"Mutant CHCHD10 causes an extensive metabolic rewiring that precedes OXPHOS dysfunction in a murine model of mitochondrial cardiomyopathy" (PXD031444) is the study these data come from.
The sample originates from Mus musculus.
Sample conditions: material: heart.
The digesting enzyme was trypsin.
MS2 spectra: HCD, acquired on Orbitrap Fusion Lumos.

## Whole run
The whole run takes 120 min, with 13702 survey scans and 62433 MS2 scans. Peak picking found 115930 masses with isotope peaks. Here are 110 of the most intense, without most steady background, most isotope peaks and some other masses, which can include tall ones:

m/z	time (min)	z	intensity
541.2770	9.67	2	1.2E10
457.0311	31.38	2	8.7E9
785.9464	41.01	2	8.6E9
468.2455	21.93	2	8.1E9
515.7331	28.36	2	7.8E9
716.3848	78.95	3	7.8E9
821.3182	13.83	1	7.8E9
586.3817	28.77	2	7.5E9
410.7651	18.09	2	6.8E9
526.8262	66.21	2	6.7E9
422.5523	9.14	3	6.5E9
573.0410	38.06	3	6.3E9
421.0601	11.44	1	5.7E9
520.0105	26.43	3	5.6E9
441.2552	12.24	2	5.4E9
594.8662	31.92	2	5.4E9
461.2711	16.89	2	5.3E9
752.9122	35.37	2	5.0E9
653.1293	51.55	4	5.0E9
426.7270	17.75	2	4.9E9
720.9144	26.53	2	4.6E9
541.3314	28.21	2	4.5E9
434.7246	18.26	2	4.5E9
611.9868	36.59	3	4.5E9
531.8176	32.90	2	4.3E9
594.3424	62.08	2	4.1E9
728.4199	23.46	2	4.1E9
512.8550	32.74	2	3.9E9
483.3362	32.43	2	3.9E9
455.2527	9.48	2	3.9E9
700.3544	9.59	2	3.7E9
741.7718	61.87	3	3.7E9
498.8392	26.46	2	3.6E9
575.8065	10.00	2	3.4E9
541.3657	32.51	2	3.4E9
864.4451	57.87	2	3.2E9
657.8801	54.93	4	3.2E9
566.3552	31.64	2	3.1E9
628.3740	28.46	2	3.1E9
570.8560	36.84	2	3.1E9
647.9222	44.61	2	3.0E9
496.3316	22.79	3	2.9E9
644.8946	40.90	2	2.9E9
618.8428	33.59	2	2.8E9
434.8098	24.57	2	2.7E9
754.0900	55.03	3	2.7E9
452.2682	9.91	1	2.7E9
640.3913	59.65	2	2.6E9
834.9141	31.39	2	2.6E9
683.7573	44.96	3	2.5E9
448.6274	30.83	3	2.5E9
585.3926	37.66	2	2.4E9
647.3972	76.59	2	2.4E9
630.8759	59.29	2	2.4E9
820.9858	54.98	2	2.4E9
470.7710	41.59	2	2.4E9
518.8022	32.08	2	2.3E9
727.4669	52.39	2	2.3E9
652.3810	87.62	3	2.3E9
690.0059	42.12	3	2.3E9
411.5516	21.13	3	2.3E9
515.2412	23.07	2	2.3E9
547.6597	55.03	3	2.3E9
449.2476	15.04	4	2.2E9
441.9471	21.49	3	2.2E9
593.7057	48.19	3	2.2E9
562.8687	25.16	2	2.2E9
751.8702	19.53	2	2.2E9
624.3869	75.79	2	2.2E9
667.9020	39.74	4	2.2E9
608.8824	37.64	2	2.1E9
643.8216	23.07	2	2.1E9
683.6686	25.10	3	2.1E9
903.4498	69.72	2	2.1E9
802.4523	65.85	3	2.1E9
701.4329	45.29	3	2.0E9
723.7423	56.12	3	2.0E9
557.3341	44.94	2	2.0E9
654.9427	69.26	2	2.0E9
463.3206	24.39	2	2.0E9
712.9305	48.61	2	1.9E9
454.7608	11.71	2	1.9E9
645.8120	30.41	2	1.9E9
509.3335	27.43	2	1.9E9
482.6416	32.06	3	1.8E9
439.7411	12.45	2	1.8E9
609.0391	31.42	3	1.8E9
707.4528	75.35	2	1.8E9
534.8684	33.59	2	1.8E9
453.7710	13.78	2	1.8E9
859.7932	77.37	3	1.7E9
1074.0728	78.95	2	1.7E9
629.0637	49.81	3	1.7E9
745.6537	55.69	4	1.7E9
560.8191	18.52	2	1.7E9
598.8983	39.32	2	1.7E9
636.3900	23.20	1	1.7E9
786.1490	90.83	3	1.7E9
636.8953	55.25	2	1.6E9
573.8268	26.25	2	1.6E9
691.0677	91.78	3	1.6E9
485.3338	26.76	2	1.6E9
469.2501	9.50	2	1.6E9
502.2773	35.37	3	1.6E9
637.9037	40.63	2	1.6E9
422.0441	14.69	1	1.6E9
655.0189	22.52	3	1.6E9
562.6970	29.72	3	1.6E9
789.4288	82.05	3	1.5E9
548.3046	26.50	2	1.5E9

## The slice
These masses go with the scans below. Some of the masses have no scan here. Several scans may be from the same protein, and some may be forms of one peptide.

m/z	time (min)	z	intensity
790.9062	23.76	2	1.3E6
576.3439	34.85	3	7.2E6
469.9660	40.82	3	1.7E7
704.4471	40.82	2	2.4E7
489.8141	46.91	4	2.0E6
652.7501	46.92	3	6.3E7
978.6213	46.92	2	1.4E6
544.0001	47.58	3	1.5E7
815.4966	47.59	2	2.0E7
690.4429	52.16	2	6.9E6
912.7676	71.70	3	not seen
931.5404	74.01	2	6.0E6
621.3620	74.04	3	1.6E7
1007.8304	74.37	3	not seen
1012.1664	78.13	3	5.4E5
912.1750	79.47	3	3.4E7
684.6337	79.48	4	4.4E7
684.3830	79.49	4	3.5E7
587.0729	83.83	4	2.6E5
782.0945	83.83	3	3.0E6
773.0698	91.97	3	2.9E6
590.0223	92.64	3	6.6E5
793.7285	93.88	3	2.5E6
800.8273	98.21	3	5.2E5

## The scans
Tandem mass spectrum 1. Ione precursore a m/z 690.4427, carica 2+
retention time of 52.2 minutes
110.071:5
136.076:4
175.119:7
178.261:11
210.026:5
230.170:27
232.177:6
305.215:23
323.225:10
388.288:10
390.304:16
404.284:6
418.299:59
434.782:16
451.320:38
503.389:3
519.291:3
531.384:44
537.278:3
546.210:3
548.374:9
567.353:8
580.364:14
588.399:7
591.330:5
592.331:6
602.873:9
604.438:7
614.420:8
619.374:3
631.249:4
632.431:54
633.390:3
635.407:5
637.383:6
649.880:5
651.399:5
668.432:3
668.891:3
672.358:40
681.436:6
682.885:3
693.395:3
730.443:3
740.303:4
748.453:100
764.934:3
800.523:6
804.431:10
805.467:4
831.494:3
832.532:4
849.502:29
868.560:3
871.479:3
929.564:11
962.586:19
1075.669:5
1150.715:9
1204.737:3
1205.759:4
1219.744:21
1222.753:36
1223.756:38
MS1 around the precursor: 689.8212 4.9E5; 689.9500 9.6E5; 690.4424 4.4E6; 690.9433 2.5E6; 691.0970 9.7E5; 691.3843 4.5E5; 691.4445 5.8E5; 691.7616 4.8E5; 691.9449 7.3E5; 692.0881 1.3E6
Best match: (+304.21)-LLTPAEK(+304.21) [firm, 99%]
From: BRO1 domain-containing protein BROX (Brox, Q8K2Q7)
Annotated peaks:
- 748.45: y4
- 418.30: b1
- 632.43: b3
- 531.38: b2
- 451.32: y1
- 849.50: y5
- 305.22: intact tag
- 962.59: y6
- 390.30: a1
- 580.36: y2
- 929.56: b6
- 614.42: b3-H2O
- 604.44: a3
- 681.44: precursor-H2O²⁺
- 800.52: b5
- 651.40: y3
- 503.39: a2
- 730.44: y4-H2O
- 831.49: y5-H2O
- 633.39: y3-H2O

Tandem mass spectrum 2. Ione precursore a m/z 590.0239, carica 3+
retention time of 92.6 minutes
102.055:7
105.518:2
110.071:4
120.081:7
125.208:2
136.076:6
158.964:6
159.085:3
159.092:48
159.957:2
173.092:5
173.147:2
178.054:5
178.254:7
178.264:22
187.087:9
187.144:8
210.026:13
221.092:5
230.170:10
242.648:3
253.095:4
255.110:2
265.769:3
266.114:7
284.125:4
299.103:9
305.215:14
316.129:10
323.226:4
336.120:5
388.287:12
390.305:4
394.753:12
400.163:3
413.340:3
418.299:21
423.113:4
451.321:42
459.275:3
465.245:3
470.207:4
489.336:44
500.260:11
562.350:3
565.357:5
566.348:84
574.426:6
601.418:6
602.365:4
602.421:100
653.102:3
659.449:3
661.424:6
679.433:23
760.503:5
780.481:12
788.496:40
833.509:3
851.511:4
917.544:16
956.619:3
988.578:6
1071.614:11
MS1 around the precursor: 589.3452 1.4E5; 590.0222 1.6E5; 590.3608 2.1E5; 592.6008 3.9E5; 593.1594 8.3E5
Best match: (+304.21)-LAIWEATLDK(+304.21) [firm, 99%]
From: Required for meiotic nuclear division protein 1 homolog (Rmnd1, Q8CI78)
Annotated peaks:
- 602.42: b3
- 566.35: y2
- 159.09: imm(W)
- 489.34: b2
- 451.32: y1
- 788.50: b4
- 679.43: y3
- 418.30: b1
- 917.54: b5
- 305.22: intact tag
- 780.48: y4
- 1071.61: b7-H2O
- 316.13: internal WE
- 102.06: imm(E)
- 574.43: a3
- 988.58: b6
- 661.42: y3-H2O
- 760.50: a4
- 173.09: internal AT
- 851.51: y5
- 390.31: a1
- 833.51: y5-H2O

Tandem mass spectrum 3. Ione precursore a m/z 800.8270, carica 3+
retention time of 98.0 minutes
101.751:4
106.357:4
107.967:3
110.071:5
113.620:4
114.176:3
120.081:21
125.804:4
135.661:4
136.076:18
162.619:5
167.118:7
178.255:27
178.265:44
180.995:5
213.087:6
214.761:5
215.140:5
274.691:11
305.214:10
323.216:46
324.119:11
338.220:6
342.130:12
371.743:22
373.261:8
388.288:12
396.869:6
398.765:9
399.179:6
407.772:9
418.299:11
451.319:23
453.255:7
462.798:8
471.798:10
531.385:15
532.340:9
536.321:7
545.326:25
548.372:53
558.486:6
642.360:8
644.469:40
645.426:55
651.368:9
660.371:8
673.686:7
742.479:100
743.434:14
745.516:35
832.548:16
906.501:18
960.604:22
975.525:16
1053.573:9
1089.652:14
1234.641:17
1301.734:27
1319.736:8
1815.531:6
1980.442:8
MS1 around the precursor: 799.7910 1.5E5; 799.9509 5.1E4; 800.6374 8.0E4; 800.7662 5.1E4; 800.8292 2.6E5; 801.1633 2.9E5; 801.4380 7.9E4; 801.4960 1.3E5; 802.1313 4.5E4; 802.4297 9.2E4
Best match: (+304.21)-LLLTSQEETILLPPPK(+304.21) [firm, 99%]
From: Pentatricopeptide repeat-containing protein 1, mitochondrial (Ptcd1, Q8C2E4)
Annotated peaks:
- 742.48: y4
- 645.43: y3
- 548.37: y2
- 323.22: y3²⁺
- 644.47: b3
- 745.52: b4
- 1301.73: b9-H2O
- 451.32: y1
- 960.60: b6
- 371.74: y4²⁺
- 832.55: b5
- 531.39: b2
- 1089.65: b7
- 418.30: b1
- 274.69: y2²⁺
- 305.21: intact tag
- 1319.74: b9
- 215.14: internal LT

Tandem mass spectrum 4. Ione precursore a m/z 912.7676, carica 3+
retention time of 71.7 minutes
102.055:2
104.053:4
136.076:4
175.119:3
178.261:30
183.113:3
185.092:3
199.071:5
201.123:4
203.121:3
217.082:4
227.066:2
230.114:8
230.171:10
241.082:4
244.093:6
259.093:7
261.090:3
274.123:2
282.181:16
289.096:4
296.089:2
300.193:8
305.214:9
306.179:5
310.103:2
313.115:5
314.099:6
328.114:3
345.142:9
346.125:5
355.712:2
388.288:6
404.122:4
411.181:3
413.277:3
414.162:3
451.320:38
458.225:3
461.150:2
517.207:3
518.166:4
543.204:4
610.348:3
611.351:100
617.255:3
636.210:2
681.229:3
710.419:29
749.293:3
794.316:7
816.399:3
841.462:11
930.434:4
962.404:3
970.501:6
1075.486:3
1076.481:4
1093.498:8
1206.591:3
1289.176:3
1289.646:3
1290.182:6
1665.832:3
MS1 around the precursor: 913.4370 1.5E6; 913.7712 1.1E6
Best match: LSVLC(+57.02)QDNYLTQDSEEMVC(+57.02)K(+304.21) [firm, 99%]
From: Complement factor H (Cfh, P06909)
Annotated peaks:
- 611.35: y2
- 451.32: y1
- 710.42: y3
- 282.18: b3-H2O
- 841.46: y4
- 305.21: intact tag
- 345.14: internal TQD
- 1093.50: b9
- 230.11: internal TQ
- 300.19: b3
- 259.09: internal EE
- 970.50: y5
- 244.09: internal QD
- 306.18: y2²⁺
- 346.13: internal SEE
- 199.07: internal SE-H2O
- 217.08: internal SE
- 201.12: b2
- 289.10: internal C(+57.02)Q
- 136.08: imm(Y)
- 404.12: internal C(+57.02)QD
- 104.05: imm(M)
- 518.17: internal C(+57.02)QDN
- 241.08: internal EE-H2O
- 930.43: b8
- 1076.48: b9-NH3
- 458.23: internal LTQD
- 1206.59: b10
- 816.40: b7
- 413.28: b4
- 1075.49: b9-H2O
- 261.09: internal EM
- 183.11: b2-H2O
- 517.21: internal LC(+57.02)QD
- 328.11: internal SEE-H2O
- 274.12: internal LC(+57.02)
- 102.06: imm(E)
- 461.15: internal DSEE
- 355.71: y3²⁺

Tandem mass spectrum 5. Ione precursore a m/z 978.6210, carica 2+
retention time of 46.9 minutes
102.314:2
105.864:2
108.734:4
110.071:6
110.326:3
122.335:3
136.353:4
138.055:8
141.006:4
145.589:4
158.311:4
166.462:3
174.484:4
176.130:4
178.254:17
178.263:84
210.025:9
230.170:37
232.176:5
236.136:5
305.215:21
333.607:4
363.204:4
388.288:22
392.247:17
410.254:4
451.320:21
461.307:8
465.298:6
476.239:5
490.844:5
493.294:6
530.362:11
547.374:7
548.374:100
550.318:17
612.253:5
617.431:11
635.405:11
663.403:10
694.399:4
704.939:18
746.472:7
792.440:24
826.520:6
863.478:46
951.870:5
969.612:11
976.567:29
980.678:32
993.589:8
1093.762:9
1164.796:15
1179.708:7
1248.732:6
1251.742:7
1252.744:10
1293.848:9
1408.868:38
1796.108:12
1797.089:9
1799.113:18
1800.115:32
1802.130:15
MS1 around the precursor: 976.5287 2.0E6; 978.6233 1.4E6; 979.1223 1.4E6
Best match: (+304.21)-STGIEAIK(+304.21)PK(+304.21) [firm, 99%]
From: Complement factor H (Cfh, P06909)
Annotated peaks:
- 548.37: y2
- 863.48: b6
- 1408.87: b8
- 980.68: y3
- 976.57: b7
- 792.44: b5
- 305.22: intact tag
- 451.32: y1
- 704.94: b8²⁺
- 392.25: b1
- 550.32: b3
- 1164.80: y5
- 635.41: a4
- 617.43: internal AIK(+304.21)
- 969.61: precursor-H2O²⁺
- 530.36: y2-H2O
- 663.40: b4
- 1293.85: y6
- 1093.76: y4
- 746.47: internal EAIK(+304.21)
- 493.29: b2
- 465.30: a2

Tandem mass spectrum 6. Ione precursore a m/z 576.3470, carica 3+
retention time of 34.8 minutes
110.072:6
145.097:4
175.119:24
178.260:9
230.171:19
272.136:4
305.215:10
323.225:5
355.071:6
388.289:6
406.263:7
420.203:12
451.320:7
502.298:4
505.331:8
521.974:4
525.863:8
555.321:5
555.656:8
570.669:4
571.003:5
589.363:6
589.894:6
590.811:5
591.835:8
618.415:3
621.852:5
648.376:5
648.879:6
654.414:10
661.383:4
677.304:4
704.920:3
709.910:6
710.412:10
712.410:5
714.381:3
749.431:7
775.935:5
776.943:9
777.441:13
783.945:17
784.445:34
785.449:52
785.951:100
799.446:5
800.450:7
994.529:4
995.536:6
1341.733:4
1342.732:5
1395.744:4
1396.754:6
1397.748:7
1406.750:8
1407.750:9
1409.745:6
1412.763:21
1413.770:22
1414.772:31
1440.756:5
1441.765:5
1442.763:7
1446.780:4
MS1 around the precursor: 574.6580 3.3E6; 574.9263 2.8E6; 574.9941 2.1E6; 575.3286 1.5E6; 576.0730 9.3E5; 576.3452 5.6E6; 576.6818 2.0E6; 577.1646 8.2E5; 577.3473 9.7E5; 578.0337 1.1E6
Best match: (+304.21)-TVLK(+304.21)QEMNR [good, 90%]
From: N-alpha-acetyltransferase 15, NatA auxiliary subunit (Naa15, Q80UM3)
Annotated peaks:
- 175.12: y1
- 420.20: y3
- 305.22: intact tag
- 654.41: b6²⁺
- 505.33: b2
- 525.86: b4²⁺
- 406.26: b1
- 589.89: b5²⁺
- 571.00: precursor-NH3³⁺ M+1
- 272.14: y2-NH3
- 677.30: y5
- 661.38: y8²⁺
- 570.67: precursor-NH3³⁺
- 618.42: b3

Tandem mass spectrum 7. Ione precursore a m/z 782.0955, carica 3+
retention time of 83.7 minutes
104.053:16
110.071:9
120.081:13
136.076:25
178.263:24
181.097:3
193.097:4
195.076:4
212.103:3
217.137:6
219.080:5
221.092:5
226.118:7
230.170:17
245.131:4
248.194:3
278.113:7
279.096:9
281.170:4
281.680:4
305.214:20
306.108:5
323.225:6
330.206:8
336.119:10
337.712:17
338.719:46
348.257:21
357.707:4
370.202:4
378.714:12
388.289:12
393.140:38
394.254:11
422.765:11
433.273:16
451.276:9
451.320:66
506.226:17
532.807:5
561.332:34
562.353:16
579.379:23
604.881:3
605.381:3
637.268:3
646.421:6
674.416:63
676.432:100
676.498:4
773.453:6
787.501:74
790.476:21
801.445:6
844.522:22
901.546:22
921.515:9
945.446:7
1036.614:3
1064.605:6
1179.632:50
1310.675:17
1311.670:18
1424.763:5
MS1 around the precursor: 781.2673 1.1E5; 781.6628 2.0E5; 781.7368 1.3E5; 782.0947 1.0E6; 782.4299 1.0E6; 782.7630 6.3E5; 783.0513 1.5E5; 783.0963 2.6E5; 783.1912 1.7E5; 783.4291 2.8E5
Best match: (+304.21)-QQLLGGYDMLMNPQK(+304.21) [firm, 99%]
From: Protein arginine methyltransferase NDUFAF7, mitochondrial (Ndufaf7, Q9CWG8)
Annotated peaks:
- 676.43: y3
- 787.50: b4
- 451.32: y1
- 674.42: b3
- 1179.63: b8
- 338.72: y3²⁺
- 393.14: internal GGYD
- 561.33: b2
- 136.08: imm(Y)
- 579.38: y2
- 844.52: b5
- 901.55: b6
- 790.48: y4
- 305.21: intact tag
- 1311.67: b9 M+1
- 1310.68: b9
- 562.35: y2-NH3
- 433.27: b1
- 104.05: imm(M)
- 336.12: internal GYD
- 279.10: internal YD
- 921.52: y5
- 330.21: y3-NH3²⁺
- 226.12: internal PQ
- 278.11: internal GGY
- 1064.61: b7
- 217.14: internal ML-CO
- 773.45: y4-NH3
- 646.42: a3
- 221.09: internal GY
- 193.10: internal GY-CO
- 281.68: y2-NH3²⁺
- 245.13: internal ML
- 1036.61: a7
- 212.10: internal NP

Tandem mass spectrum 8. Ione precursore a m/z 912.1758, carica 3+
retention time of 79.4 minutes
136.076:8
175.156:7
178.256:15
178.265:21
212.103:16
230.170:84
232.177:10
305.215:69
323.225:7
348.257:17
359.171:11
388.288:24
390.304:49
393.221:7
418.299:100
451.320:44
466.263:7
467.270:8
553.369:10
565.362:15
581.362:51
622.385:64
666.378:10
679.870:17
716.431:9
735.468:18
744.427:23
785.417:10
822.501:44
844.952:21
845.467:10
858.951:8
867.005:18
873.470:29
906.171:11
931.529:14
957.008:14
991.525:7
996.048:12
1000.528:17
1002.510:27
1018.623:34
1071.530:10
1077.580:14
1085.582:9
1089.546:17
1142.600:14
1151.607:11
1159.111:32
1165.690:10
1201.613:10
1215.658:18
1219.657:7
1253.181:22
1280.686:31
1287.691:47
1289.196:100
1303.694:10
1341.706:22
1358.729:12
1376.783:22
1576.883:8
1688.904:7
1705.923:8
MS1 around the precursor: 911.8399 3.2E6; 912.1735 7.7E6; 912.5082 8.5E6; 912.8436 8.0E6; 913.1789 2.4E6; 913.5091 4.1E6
Best match: (+304.21)-LYYEESLRPNFPVSIGNK(+304.21) [firm, 99%]
From: Complement factor H (Cfh, P06909)
Annotated peaks:
- 418.30: b1
- 305.22: intact tag
- 622.39: y3
- 581.36: b2
- 390.30: a1
- 451.32: y1
- 822.50: y5
- 1018.62: y7
- 1159.11: y17²⁺
- 873.47: b4
- 1002.51: b5
- 744.43: b3
- 1376.78: y10
- 1341.71: b8-NH3
- 867.01: y13²⁺
- 735.47: y4
- 679.87: b8²⁺
- 1000.53: b14²⁺
- 1089.55: b6
- 212.10: internal PN
- 565.36: y2
- 1142.60: b17²⁺
- 1077.58: y16²⁺
- 931.53: y14²⁺
- 957.01: b13²⁺
- 1358.73: b8
- 996.05: y15²⁺
- 359.17: internal PNF
- 906.17: precursor-H2O³⁺
- 1165.69: y8
- 553.37: a2
- 1071.53: b6-H2O
- 785.42: b10²⁺
- 1085.58: b16²⁺
- 716.43: a3
- 136.08: imm(Y)
- 858.95: b11²⁺
- 991.53: b14-H2O²⁺

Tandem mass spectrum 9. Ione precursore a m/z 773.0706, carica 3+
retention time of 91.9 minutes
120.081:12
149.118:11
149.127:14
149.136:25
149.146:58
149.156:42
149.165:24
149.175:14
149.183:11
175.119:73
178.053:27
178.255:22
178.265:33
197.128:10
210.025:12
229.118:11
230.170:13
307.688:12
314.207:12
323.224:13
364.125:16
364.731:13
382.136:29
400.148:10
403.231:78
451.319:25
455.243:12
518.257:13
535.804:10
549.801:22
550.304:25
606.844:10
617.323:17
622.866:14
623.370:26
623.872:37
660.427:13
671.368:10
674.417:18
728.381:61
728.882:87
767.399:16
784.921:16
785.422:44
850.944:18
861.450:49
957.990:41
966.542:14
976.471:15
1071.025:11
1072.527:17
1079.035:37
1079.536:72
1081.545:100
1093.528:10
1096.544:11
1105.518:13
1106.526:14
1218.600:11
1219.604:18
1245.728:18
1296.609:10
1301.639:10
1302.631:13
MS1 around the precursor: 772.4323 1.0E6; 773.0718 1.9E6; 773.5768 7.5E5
Best match: no reliable match

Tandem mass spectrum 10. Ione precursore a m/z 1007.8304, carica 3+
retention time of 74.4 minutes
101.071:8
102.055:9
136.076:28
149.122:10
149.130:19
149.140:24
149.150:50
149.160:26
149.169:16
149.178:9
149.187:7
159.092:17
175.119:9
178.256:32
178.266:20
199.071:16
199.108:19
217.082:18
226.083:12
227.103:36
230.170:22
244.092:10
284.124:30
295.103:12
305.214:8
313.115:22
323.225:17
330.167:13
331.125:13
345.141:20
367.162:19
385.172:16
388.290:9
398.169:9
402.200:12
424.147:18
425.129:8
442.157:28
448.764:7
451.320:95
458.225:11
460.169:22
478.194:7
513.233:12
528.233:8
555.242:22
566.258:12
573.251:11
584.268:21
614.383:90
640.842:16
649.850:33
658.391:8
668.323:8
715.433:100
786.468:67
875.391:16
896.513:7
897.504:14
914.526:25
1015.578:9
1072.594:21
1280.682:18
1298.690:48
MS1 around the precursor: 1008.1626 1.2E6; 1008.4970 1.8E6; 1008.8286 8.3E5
Best match: ENSEILSGSWSEQLYPEGTQATYK(+304.21) [firm, 99%]
From: Complement factor H (Cfh, P06909)
Annotated peaks:
- 715.43: y3
- 451.32: y1
- 614.38: y2
- 786.47: y4
- 1298.69: y9
- 227.10: internal PE
- 649.85: y9²⁺
- 284.12: internal PEG
- 136.08: imm(Y)
- 442.16: b4-H2O
- 914.53: y5
- 460.17: b4
- 313.12: b3-H2O
- 555.24: b5-H2O
- 584.27: internal PEGTQA
- 1072.59: y7
- 345.14: internal SEQ
- 199.11: internal PE-CO
- 217.08: internal SE
- 1280.68: y9-H2O
- 159.09: imm(W)
- 385.17: internal PEGT
- 199.07: internal SE-H2O
- 640.84: y9-H2O²⁺
- 897.50: y5-NH3
- 330.17: internal SEI
- 331.13: b3
- 226.08: b2-H2O
- 402.20: internal TQAT
- 513.23: internal PEGTQ
- 573.25: b5
- 458.23: internal SEQL
- 244.09: b2
- 1015.58: y6
- 102.06: a1
- 305.21: intact tag
- 101.07: imm(Q)
- 668.32: b6-H2O
- 896.51: y5-H2O
- 448.76: y5-H2O²⁺

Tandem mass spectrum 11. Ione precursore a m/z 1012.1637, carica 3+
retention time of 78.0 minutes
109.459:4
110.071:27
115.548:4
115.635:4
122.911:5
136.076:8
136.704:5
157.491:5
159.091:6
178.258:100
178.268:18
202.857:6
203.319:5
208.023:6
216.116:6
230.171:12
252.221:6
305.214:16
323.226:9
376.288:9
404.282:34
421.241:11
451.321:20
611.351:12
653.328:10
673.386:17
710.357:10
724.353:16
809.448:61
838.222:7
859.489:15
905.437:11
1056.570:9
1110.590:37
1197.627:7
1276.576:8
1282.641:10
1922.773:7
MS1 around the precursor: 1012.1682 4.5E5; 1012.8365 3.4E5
Best match: (+304.21)-VGPDSVQC(+57.02)YHFGWSPGFPTC(+57.02)K(+304.21) [good, 90%]
From: Complement factor H (Cfh, P06909)
Annotated peaks:
- 809.45: y4
- 1110.59: y7
- 404.28: b1
- 110.07: imm(H)
- 451.32: y1
- 673.39: b4
- 305.21: intact tag
- 724.35: b10²⁺
- 859.49: b6
- 611.35: y2
- 376.29: a1
- 136.08: imm(Y)
- 1197.63: y8
- 159.09: imm(W)

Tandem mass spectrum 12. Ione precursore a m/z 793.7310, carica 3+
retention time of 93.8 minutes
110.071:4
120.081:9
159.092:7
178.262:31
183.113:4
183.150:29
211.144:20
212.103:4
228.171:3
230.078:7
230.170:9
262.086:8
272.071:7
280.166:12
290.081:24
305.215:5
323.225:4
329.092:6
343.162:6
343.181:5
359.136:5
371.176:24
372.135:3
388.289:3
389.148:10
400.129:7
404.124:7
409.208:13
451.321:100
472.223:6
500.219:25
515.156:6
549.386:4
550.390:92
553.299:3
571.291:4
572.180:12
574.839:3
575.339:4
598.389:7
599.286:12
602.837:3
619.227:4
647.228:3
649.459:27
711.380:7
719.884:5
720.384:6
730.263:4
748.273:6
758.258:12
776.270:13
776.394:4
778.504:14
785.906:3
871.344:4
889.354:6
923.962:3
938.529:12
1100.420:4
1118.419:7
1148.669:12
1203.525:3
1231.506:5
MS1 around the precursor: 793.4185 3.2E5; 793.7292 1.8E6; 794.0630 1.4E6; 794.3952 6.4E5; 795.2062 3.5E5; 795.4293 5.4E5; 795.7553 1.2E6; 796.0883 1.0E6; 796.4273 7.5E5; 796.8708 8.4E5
Best match: EC(+57.02)GADGWINDIPLC(+57.02)EVVK(+304.21) [firm, 99%]
From: Complement factor H (Cfh, P06909)
Annotated peaks:
- 451.32: y1
- 550.39: y2
- 183.15: internal IP-CO
- 649.46: y3
- 500.22: internal PLC(+57.02)E
- 290.08: b2
- 371.18: internal PLC(+57.02)
- 211.14: internal IP
- 778.50: y4
- 776.27: b7
- 599.29: internal PLC(+57.02)EV
- 938.53: y5
- 758.26: b7-H2O
- 572.18: b6-H2O
- 1148.67: y7
- 389.15: internal C(+57.02)EV
- 262.09: a2
- 404.12: internal C(+57.02)GAD
- 230.08: internal ND
- 1118.42: b10
- 159.09: imm(W)
- 272.07: b2-H2O
- 400.13: b4-H2O
- 889.35: b8
- 515.16: b5-H2O
- 329.09: b3-H2O
- 343.16: internal IND
- 472.22: internal DGWI
- 748.27: a7
- 305.22: intact tag
- 359.14: internal DGW
- 1231.51: b11
- 575.34: y7²⁺ M+1
- 871.34: b8-H2O
- 1100.42: b10-H2O
- 574.84: y7²⁺

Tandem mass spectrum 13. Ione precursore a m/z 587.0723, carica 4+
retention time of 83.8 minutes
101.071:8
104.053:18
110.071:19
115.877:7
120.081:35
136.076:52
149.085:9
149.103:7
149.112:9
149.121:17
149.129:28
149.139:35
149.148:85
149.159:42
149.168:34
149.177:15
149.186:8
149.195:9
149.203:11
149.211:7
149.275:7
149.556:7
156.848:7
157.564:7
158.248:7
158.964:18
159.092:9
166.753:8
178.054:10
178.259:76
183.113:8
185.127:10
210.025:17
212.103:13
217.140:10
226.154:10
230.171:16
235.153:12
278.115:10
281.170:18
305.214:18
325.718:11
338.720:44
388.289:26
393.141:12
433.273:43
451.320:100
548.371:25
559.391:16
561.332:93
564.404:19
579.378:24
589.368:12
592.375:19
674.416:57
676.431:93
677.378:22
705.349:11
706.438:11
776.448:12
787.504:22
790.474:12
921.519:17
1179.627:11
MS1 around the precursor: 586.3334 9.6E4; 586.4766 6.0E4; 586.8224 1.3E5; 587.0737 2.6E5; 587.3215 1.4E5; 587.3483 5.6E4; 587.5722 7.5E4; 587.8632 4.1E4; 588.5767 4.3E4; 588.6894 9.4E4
Best match: (+304.21)-QQLLGGYDMLMNPQK(+304.21) selected as M+1 [firm, 99%]
From: Protein arginine methyltransferase NDUFAF7, mitochondrial (Ndufaf7, Q9CWG8)
Annotated peaks:
- 451.32: y1
- 561.33: b2
- 676.43: y3
- 674.42: b3
- 136.08: imm(Y)
- 338.72: y3²⁺
- 433.27: b1
- 579.38: y2
- 787.50: b4
- 104.05: imm(M)
- 305.21: intact tag
- 921.52: y5
- 212.10: internal NP
- 393.14: internal GGYD
- 790.47: y4
- 1179.63: b8
- 278.12: internal GGY
- 101.07: imm(Q)

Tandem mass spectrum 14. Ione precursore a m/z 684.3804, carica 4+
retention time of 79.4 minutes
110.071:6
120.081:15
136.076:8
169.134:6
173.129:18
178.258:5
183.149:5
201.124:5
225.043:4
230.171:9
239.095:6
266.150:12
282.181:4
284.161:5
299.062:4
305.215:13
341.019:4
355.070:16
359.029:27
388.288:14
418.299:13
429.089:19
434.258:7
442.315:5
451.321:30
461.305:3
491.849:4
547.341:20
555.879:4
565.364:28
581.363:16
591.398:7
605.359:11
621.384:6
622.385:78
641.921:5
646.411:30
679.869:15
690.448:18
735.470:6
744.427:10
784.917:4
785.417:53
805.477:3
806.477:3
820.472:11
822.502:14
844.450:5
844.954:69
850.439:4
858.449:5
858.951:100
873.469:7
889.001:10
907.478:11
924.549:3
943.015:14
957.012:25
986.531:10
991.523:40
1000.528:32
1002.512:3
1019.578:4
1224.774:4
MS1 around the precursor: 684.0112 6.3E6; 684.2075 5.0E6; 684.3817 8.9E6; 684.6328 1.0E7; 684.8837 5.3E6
The same neutral mass as scan 8, in a different charge state and at about the same time. Recurring here: that scan's b11²⁺, b13²⁺, b14²⁺, y1, y2, y3, y4 and y5.
Best match: (+304.21)-LYYEESLRPNFPVSIGNK(+304.21) [firm, 99%]
From: Complement factor H (Cfh, P06909)
Annotated peaks:
- 858.95: b11²⁺
- 622.39: y3
- 785.42: b10²⁺
- 991.52: b14-H2O²⁺
- 1000.53: b14²⁺
- 451.32: y1
- 565.36: y2
- 957.01: b13²⁺
- 173.13: internal SL-CO
- 581.36: b2
- 120.08: imm(F)
- 679.87: b8²⁺
- 822.50: y5
- 305.22: intact tag
- 418.30: b1
- 266.15: internal PVS-H2O
- 605.36: y3-NH3
- 907.48: b12²⁺
- 744.43: b3
- 136.08: imm(Y)
- 873.47: b4
- 735.47: y4
- 284.16: internal PVS
- 201.12: internal SL
- 850.44: b11-NH3²⁺
- 1002.51: b5
- 806.48: y5-NH3 M+1
- 805.48: y5-NH3

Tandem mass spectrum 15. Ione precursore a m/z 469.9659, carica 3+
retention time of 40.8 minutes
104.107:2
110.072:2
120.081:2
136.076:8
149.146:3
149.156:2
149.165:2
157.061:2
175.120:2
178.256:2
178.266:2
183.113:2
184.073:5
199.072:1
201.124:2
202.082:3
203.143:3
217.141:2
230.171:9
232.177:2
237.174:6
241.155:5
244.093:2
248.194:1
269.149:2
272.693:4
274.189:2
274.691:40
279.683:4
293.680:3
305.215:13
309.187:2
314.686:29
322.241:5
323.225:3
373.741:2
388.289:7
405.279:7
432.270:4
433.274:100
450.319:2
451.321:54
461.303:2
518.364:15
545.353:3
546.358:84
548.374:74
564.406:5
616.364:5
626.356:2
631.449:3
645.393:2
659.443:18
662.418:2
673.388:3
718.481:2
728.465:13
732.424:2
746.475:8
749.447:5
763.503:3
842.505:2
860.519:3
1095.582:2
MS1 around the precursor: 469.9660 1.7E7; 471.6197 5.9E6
Best match: (+304.21)-QILSNPK(+304.21) [tentative, 50%]; or (+304.21)-QLLSNPK(+304.21) [tentative, 50%]
From: N-alpha-acetyltransferase 15, NatA auxiliary subunit (Naa15, Q80UM3)
Annotated peaks (best match):
- 433.27: b1
- 546.36: b2
- 548.37: y2
- 451.32: y1
- 274.69: y2²⁺
- 659.44: b3
- 518.36: a2
- 728.47: b4-H2O
- 305.22: intact tag
- 746.48: b4
- 405.28: a1
- 184.07: internal SN-H2O
- 749.45: y4
- 860.52: b5
- 202.08: internal SN
- 631.45: a3
- 732.42: y4-NH3
- 662.42: y3
- 201.12: internal LS
- 842.51: b5-H2O
- 645.39: y3-NH3
- 183.11: internal LS-H2O
- 718.48: a4

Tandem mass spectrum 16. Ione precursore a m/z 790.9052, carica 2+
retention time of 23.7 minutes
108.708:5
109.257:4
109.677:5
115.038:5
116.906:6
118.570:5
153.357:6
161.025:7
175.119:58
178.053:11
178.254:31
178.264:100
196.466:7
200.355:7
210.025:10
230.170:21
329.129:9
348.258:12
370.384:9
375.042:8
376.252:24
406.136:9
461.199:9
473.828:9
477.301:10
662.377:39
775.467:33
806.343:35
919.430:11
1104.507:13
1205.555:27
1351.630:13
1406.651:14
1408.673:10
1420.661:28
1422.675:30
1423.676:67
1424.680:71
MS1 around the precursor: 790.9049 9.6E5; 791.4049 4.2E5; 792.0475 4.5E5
Best match: (+304.21)-ATANLPAC(+57.02)STDR [good, 90%]
From: Ubiquitin-associated domain-containing protein 1 (Ubac1, Q8VDI7)
Annotated peaks:
- 175.12: y1
- 662.38: b4
- 806.34: y7
- 775.47: b5
- 1205.56: y11
- 376.25: b1
- 1104.51: y10
- 348.26: a1
- 919.43: y8
- 477.30: b2
- 329.13: internal PAC(+57.02)
- 461.20: y4-NH3

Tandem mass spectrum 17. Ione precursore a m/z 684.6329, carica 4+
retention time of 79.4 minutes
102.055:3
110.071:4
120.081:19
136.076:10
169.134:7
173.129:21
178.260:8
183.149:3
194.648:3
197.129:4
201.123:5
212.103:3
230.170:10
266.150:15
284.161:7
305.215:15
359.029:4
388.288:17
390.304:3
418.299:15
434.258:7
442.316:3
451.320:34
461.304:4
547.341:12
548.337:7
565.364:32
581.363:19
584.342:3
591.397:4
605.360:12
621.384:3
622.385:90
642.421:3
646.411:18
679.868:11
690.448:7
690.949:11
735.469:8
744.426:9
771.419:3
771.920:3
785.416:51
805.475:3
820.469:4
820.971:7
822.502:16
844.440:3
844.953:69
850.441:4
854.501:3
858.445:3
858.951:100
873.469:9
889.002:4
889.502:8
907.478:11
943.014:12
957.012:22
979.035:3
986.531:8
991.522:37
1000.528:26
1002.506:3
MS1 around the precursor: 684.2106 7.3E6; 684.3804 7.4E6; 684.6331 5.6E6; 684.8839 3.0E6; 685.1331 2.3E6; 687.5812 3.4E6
Best match: (+304.21)-LYYEESLRPNFPVSIGNK(+304.21) selected as M+1 [firm, 99%]
From: Complement factor H (Cfh, P06909)
Annotated peaks:
- 858.95: b11²⁺
- 622.39: y3
- 785.42: b10²⁺
- 991.52: b14-H2O²⁺
- 451.32: y1
- 565.36: y2
- 1000.53: b14²⁺
- 957.01: b13²⁺
- 173.13: internal SL-CO
- 581.36: b2
- 120.08: imm(F)
- 822.50: y5
- 266.15: internal PVS-H2O
- 418.30: b1
- 305.22: intact tag
- 605.36: y3-NH3
- 679.87: b8²⁺
- 907.48: b12²⁺
- 136.08: imm(Y)
- 744.43: b3
- 873.47: b4
- 735.47: y4
- 548.34: y2-NH3
- 169.13: internal PV-CO
- 284.16: internal PVS
- 201.12: internal SL
- 850.44: b11-NH3²⁺
- 197.13: internal PV
- 1002.51: b5
- 805.48: y5-NH3
- 390.30: a1
- 102.06: imm(E)
- 212.10: internal PN

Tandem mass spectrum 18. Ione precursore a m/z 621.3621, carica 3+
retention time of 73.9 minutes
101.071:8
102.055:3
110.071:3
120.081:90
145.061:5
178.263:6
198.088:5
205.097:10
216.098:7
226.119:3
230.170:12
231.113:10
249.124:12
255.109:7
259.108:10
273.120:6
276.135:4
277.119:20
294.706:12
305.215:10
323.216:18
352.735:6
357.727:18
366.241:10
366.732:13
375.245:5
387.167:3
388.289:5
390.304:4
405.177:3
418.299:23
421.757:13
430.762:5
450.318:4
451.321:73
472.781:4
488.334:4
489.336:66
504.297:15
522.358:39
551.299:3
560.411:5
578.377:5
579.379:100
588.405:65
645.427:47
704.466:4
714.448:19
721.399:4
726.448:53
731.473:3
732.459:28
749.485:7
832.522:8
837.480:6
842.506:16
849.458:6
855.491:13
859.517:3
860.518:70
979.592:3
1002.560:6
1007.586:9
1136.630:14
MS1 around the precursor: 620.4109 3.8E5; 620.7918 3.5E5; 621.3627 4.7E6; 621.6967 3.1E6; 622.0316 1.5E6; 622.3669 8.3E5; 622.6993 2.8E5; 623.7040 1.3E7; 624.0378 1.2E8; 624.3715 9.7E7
Best match: (+304.21)-LAVGSQFEFGAK(+304.21) [firm, 99%]
From: Complement factor H (Cfh, P06909)
Annotated peaks:
- 579.38: y3
- 120.08: imm(F)
- 451.32: y1
- 860.52: b6
- 489.34: b2
- 588.41: b3
- 726.45: y4
- 645.43: b4
- 522.36: y2
- 732.46: b5
- 418.30: b1
- 277.12: internal FE
- 714.45: b5-H2O
- 842.51: b6-H2O
- 1136.63: b8
- 855.49: y5
- 249.12: internal FE-CO
- 305.22: intact tag
- 259.11: internal FE-H2O
- 205.10: internal FG
- 1007.59: b7
- 101.07: imm(Q)
- 832.52: a6
- 255.11: internal GSQ-H2O
- 216.10: internal SQ
- 837.48: y5-H2O
- 273.12: internal GSQ
- 1002.56: y6
- 198.09: internal SQ-H2O
- 145.06: internal GS
- 560.41: a3
- 390.30: a1
- 704.47: a5
- 276.14: internal QF
- 102.06: imm(E)
- 405.18: internal QFE
- 979.59: a7
- 387.17: internal QFE-H2O

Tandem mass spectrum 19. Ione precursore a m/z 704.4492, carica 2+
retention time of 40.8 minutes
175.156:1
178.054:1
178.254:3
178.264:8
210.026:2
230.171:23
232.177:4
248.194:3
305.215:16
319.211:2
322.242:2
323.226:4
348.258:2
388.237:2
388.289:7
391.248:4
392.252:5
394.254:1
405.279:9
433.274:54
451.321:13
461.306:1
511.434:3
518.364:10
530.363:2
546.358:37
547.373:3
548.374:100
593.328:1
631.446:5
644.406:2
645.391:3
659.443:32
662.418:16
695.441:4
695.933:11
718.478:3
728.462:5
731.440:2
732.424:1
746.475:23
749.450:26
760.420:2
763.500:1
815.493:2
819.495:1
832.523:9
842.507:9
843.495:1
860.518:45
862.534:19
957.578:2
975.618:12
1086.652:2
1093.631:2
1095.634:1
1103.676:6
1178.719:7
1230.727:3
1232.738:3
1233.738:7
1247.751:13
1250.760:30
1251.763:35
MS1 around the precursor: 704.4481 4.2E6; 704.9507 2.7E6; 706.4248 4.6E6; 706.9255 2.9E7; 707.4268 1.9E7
Best match: (+304.21)-QILSNPK(+304.21) [tentative, 50%]; or (+304.21)-QLLSNPK(+304.21) [tentative, 50%]
From: N-alpha-acetyltransferase 15, NatA auxiliary subunit (Naa15, Q80UM3)
Annotated peaks (best match):
- 548.37: y2
- 433.27: b1
- 860.52: b5
- 546.36: b2
- 659.44: b3
- 749.45: y4
- 746.48: b4
- 862.53: y5
- 662.42: y3
- 305.22: intact tag
- 451.32: y1
- 975.62: y6
- 695.93: precursor-NH3²⁺
- 518.36: a2
- 405.28: a1
- 842.51: b5-H2O
- 832.52: a5
- 631.45: a3
- 728.46: b4-H2O
- 695.44: precursor-H2O²⁺
- 645.39: y3-NH3
- 718.48: a4
- 957.58: b6
- 530.36: y2-H2O
- 731.44: y4-H2O
- 644.41: y3-H2O
- 843.50: b5-NH3
- 732.42: y4-NH3

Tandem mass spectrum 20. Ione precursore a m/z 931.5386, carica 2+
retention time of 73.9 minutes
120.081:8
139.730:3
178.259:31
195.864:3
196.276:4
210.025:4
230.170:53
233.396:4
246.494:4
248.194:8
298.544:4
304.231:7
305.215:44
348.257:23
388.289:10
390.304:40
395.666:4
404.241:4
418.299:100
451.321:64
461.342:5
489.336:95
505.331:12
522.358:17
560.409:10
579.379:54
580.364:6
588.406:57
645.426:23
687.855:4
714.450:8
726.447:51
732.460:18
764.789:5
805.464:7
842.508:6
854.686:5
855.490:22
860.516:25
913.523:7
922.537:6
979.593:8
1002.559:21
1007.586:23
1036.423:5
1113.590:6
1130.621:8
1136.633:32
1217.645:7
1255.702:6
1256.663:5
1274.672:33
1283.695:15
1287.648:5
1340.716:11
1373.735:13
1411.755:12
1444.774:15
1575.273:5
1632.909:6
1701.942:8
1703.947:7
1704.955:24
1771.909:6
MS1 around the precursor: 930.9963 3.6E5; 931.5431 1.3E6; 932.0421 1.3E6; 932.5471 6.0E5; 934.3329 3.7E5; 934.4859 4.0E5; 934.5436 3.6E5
The same neutral mass as scan 18, in a different charge state and at about the same time. Recurring here: that scan's b7, b8, y1, y2, y3, y4, y5 and y6.
Best match: (+304.21)-LAVGSQFEFGAK(+304.21) [firm, 99%]
From: Complement factor H (Cfh, P06909)
Annotated peaks:
- 418.30: b1
- 489.34: b2
- 451.32: y1
- 588.41: b3
- 579.38: y3
- 726.45: y4
- 305.22: intact tag
- 390.30: a1
- 1274.67: y9
- 1136.63: b8
- 860.52: b6
- 645.43: b4
- 1007.59: b7
- 855.49: y5
- 1002.56: y6
- 732.46: b5
- 522.36: y2
- 1444.77: y11
- 1283.70: b9
- 1373.74: y10
- 1411.76: b11
- 505.33: y2-NH3
- 1340.72: b10
- 560.41: a3
- 1130.62: y7
- 979.59: a7
- 120.08: imm(F)
- 714.45: b5-H2O
- 1217.65: y8
- 1255.70: a9
- 1113.59: y7-NH3
- 922.54: precursor-H2O²⁺
- 842.51: b6-H2O
- 1256.66: y9-H2O
- 461.34: a2

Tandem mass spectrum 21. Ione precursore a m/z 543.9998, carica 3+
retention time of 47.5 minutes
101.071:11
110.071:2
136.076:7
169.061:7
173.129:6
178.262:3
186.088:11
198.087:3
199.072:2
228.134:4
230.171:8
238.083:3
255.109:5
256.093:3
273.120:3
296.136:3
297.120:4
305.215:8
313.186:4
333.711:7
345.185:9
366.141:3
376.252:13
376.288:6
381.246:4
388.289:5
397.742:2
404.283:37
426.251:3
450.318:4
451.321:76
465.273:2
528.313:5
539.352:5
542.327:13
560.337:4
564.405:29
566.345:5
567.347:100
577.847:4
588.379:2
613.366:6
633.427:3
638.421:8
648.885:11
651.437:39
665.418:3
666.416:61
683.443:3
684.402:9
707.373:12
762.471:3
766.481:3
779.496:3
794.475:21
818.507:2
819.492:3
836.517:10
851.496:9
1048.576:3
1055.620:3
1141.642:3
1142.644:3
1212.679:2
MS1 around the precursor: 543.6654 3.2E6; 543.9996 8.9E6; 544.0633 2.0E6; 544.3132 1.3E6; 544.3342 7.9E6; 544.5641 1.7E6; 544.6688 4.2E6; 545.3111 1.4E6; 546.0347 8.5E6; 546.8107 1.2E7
Best match: (+304.21)-VYVQGQSLK(+304.21) [firm, 99%]
From: Complement factor H (Cfh, P06909)
Annotated peaks:
- 567.35: b2
- 451.32: y1
- 666.42: b3
- 651.44: y3
- 404.28: b1
- 564.41: y2
- 794.48: b4
- 101.07: imm(Q)
- 186.09: internal QG
- 836.52: y5
- 851.50: b5
- 638.42: a3
- 305.22: intact tag
- 136.08: imm(Y)
- 376.29: a1
- 255.11: internal GQS-H2O
- 539.35: a2
- 228.13: internal VQ
- 381.25: y4-H2O²⁺
- 819.49: y5-NH3
- 1048.58: b7-H2O
- 633.43: y3-H2O
- 273.12: internal GQS
- 779.50: y4
- 762.47: y4-NH3
- 766.48: a4
- 818.51: y5-H2O

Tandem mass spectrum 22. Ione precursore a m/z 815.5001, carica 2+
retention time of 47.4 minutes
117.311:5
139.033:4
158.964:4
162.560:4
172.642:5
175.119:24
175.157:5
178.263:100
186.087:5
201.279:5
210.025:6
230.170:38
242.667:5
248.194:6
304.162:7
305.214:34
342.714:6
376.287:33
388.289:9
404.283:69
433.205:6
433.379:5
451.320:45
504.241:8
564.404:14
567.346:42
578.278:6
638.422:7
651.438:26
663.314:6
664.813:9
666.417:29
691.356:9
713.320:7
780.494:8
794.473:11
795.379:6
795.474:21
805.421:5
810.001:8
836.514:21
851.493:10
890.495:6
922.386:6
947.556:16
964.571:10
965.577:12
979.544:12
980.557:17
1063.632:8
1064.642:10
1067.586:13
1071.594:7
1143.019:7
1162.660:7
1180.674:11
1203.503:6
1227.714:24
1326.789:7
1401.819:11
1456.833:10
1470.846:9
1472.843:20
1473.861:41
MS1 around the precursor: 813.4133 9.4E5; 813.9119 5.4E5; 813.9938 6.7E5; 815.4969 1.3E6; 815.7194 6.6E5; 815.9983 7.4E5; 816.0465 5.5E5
The same neutral mass as scan 21, in a different charge state and at about the same time. The peaks in common include that scan's b2, b3, b4, b5, y1, y2, y3 and y5.
Best match: (+304.21)-VYVQGQSLK(+304.21) [firm, 99%]
From: Complement factor H (Cfh, P06909)
Annotated peaks:
- 404.28: b1
- 451.32: y1
- 567.35: b2
- 305.21: intact tag
- 376.29: a1
- 666.42: b3
- 651.44: y3
- 836.51: y5
- 947.56: y6-NH3
- 564.40: y2
- 979.54: b6
- 965.58: y6 M+1
- 794.47: b4
- 964.57: y6
- 1064.64: y7 M+1
- 851.49: b5
- 1063.63: y7
- 638.42: a3

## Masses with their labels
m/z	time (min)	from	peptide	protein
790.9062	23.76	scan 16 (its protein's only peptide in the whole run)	(+304.21)-ATANLPAC(+57.02)STDR	Ubac1 (rests on one peptide)
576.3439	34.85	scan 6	(+304.21)-TVLK(+304.21)QEMNR	Naa15
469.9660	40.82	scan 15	(+304.21)-QILSNPK(+304.21) (I or L uncertain)	Naa15
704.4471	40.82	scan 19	(+304.21)-QILSNPK(+304.21) (I or L uncertain)	Naa15
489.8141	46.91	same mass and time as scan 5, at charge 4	(+304.21)-STGIEAIK(+304.21)PK(+304.21)	Cfh
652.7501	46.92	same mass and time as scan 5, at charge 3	(+304.21)-STGIEAIK(+304.21)PK(+304.21)	Cfh
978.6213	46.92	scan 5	(+304.21)-STGIEAIK(+304.21)PK(+304.21)	Cfh
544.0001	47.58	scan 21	(+304.21)-VYVQGQSLK(+304.21)	Cfh
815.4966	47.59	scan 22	(+304.21)-VYVQGQSLK(+304.21)	Cfh
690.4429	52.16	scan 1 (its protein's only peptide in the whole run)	(+304.21)-LLTPAEK(+304.21)	Brox (rests on one peptide)
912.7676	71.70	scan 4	LSVLC(+57.02)QDNYLTQDSEEMVC(+57.02)K(+304.21)	Cfh
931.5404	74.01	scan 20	(+304.21)-LAVGSQFEFGAK(+304.21)	Cfh
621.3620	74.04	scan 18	(+304.21)-LAVGSQFEFGAK(+304.21)	Cfh
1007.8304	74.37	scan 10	ENSEILSGSWSEQLYPEGTQATYK(+304.21)	Cfh
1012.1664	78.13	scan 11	(+304.21)-VGPDSVQC(+57.02)YHFGWSPGFPTC(+57.02)K(+304.21)	Cfh
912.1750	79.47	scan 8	(+304.21)-LYYEESLRPNFPVSIGNK(+304.21)	Cfh
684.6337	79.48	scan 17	(+304.21)-LYYEESLRPNFPVSIGNK(+304.21) selected as M+1	Cfh
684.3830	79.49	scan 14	(+304.21)-LYYEESLRPNFPVSIGNK(+304.21)	Cfh
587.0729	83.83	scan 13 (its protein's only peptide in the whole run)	(+304.21)-QQLLGGYDMLMNPQK(+304.21) selected as M+1	Ndufaf7 (rests on one peptide)
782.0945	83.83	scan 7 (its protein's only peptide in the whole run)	(+304.21)-QQLLGGYDMLMNPQK(+304.21)	Ndufaf7 (rests on one peptide)
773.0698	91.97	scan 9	unlabelled	-
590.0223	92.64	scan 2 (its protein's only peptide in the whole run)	(+304.21)-LAIWEATLDK(+304.21)	Rmnd1 (rests on one peptide)
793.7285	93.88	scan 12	EC(+57.02)GADGWINDIPLC(+57.02)EVVK(+304.21)	Cfh
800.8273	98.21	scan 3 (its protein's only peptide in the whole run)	(+304.21)-LLLTSQEETILLPPPK(+304.21)	Ptcd1 (rests on one peptide)

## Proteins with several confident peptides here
- Scans 4, 5, 8, 10, 11, 12, 14, 17, 18, 20, 21 and 22: 8 peptides of Complement factor H (Cfh, P06909). These scans cover residues 28-51, 98-109, 128-145, 335-352, 405-413, 603-623, 757-766 and 832-851 of its 1234 residues.
- Scans 6, 15 and 19: 2 peptides of N-alpha-acetyltransferase 15, NatA auxiliary subunit (Naa15, Q80UM3). These scans cover residues 35-41 and 731-739 of its 865 residues.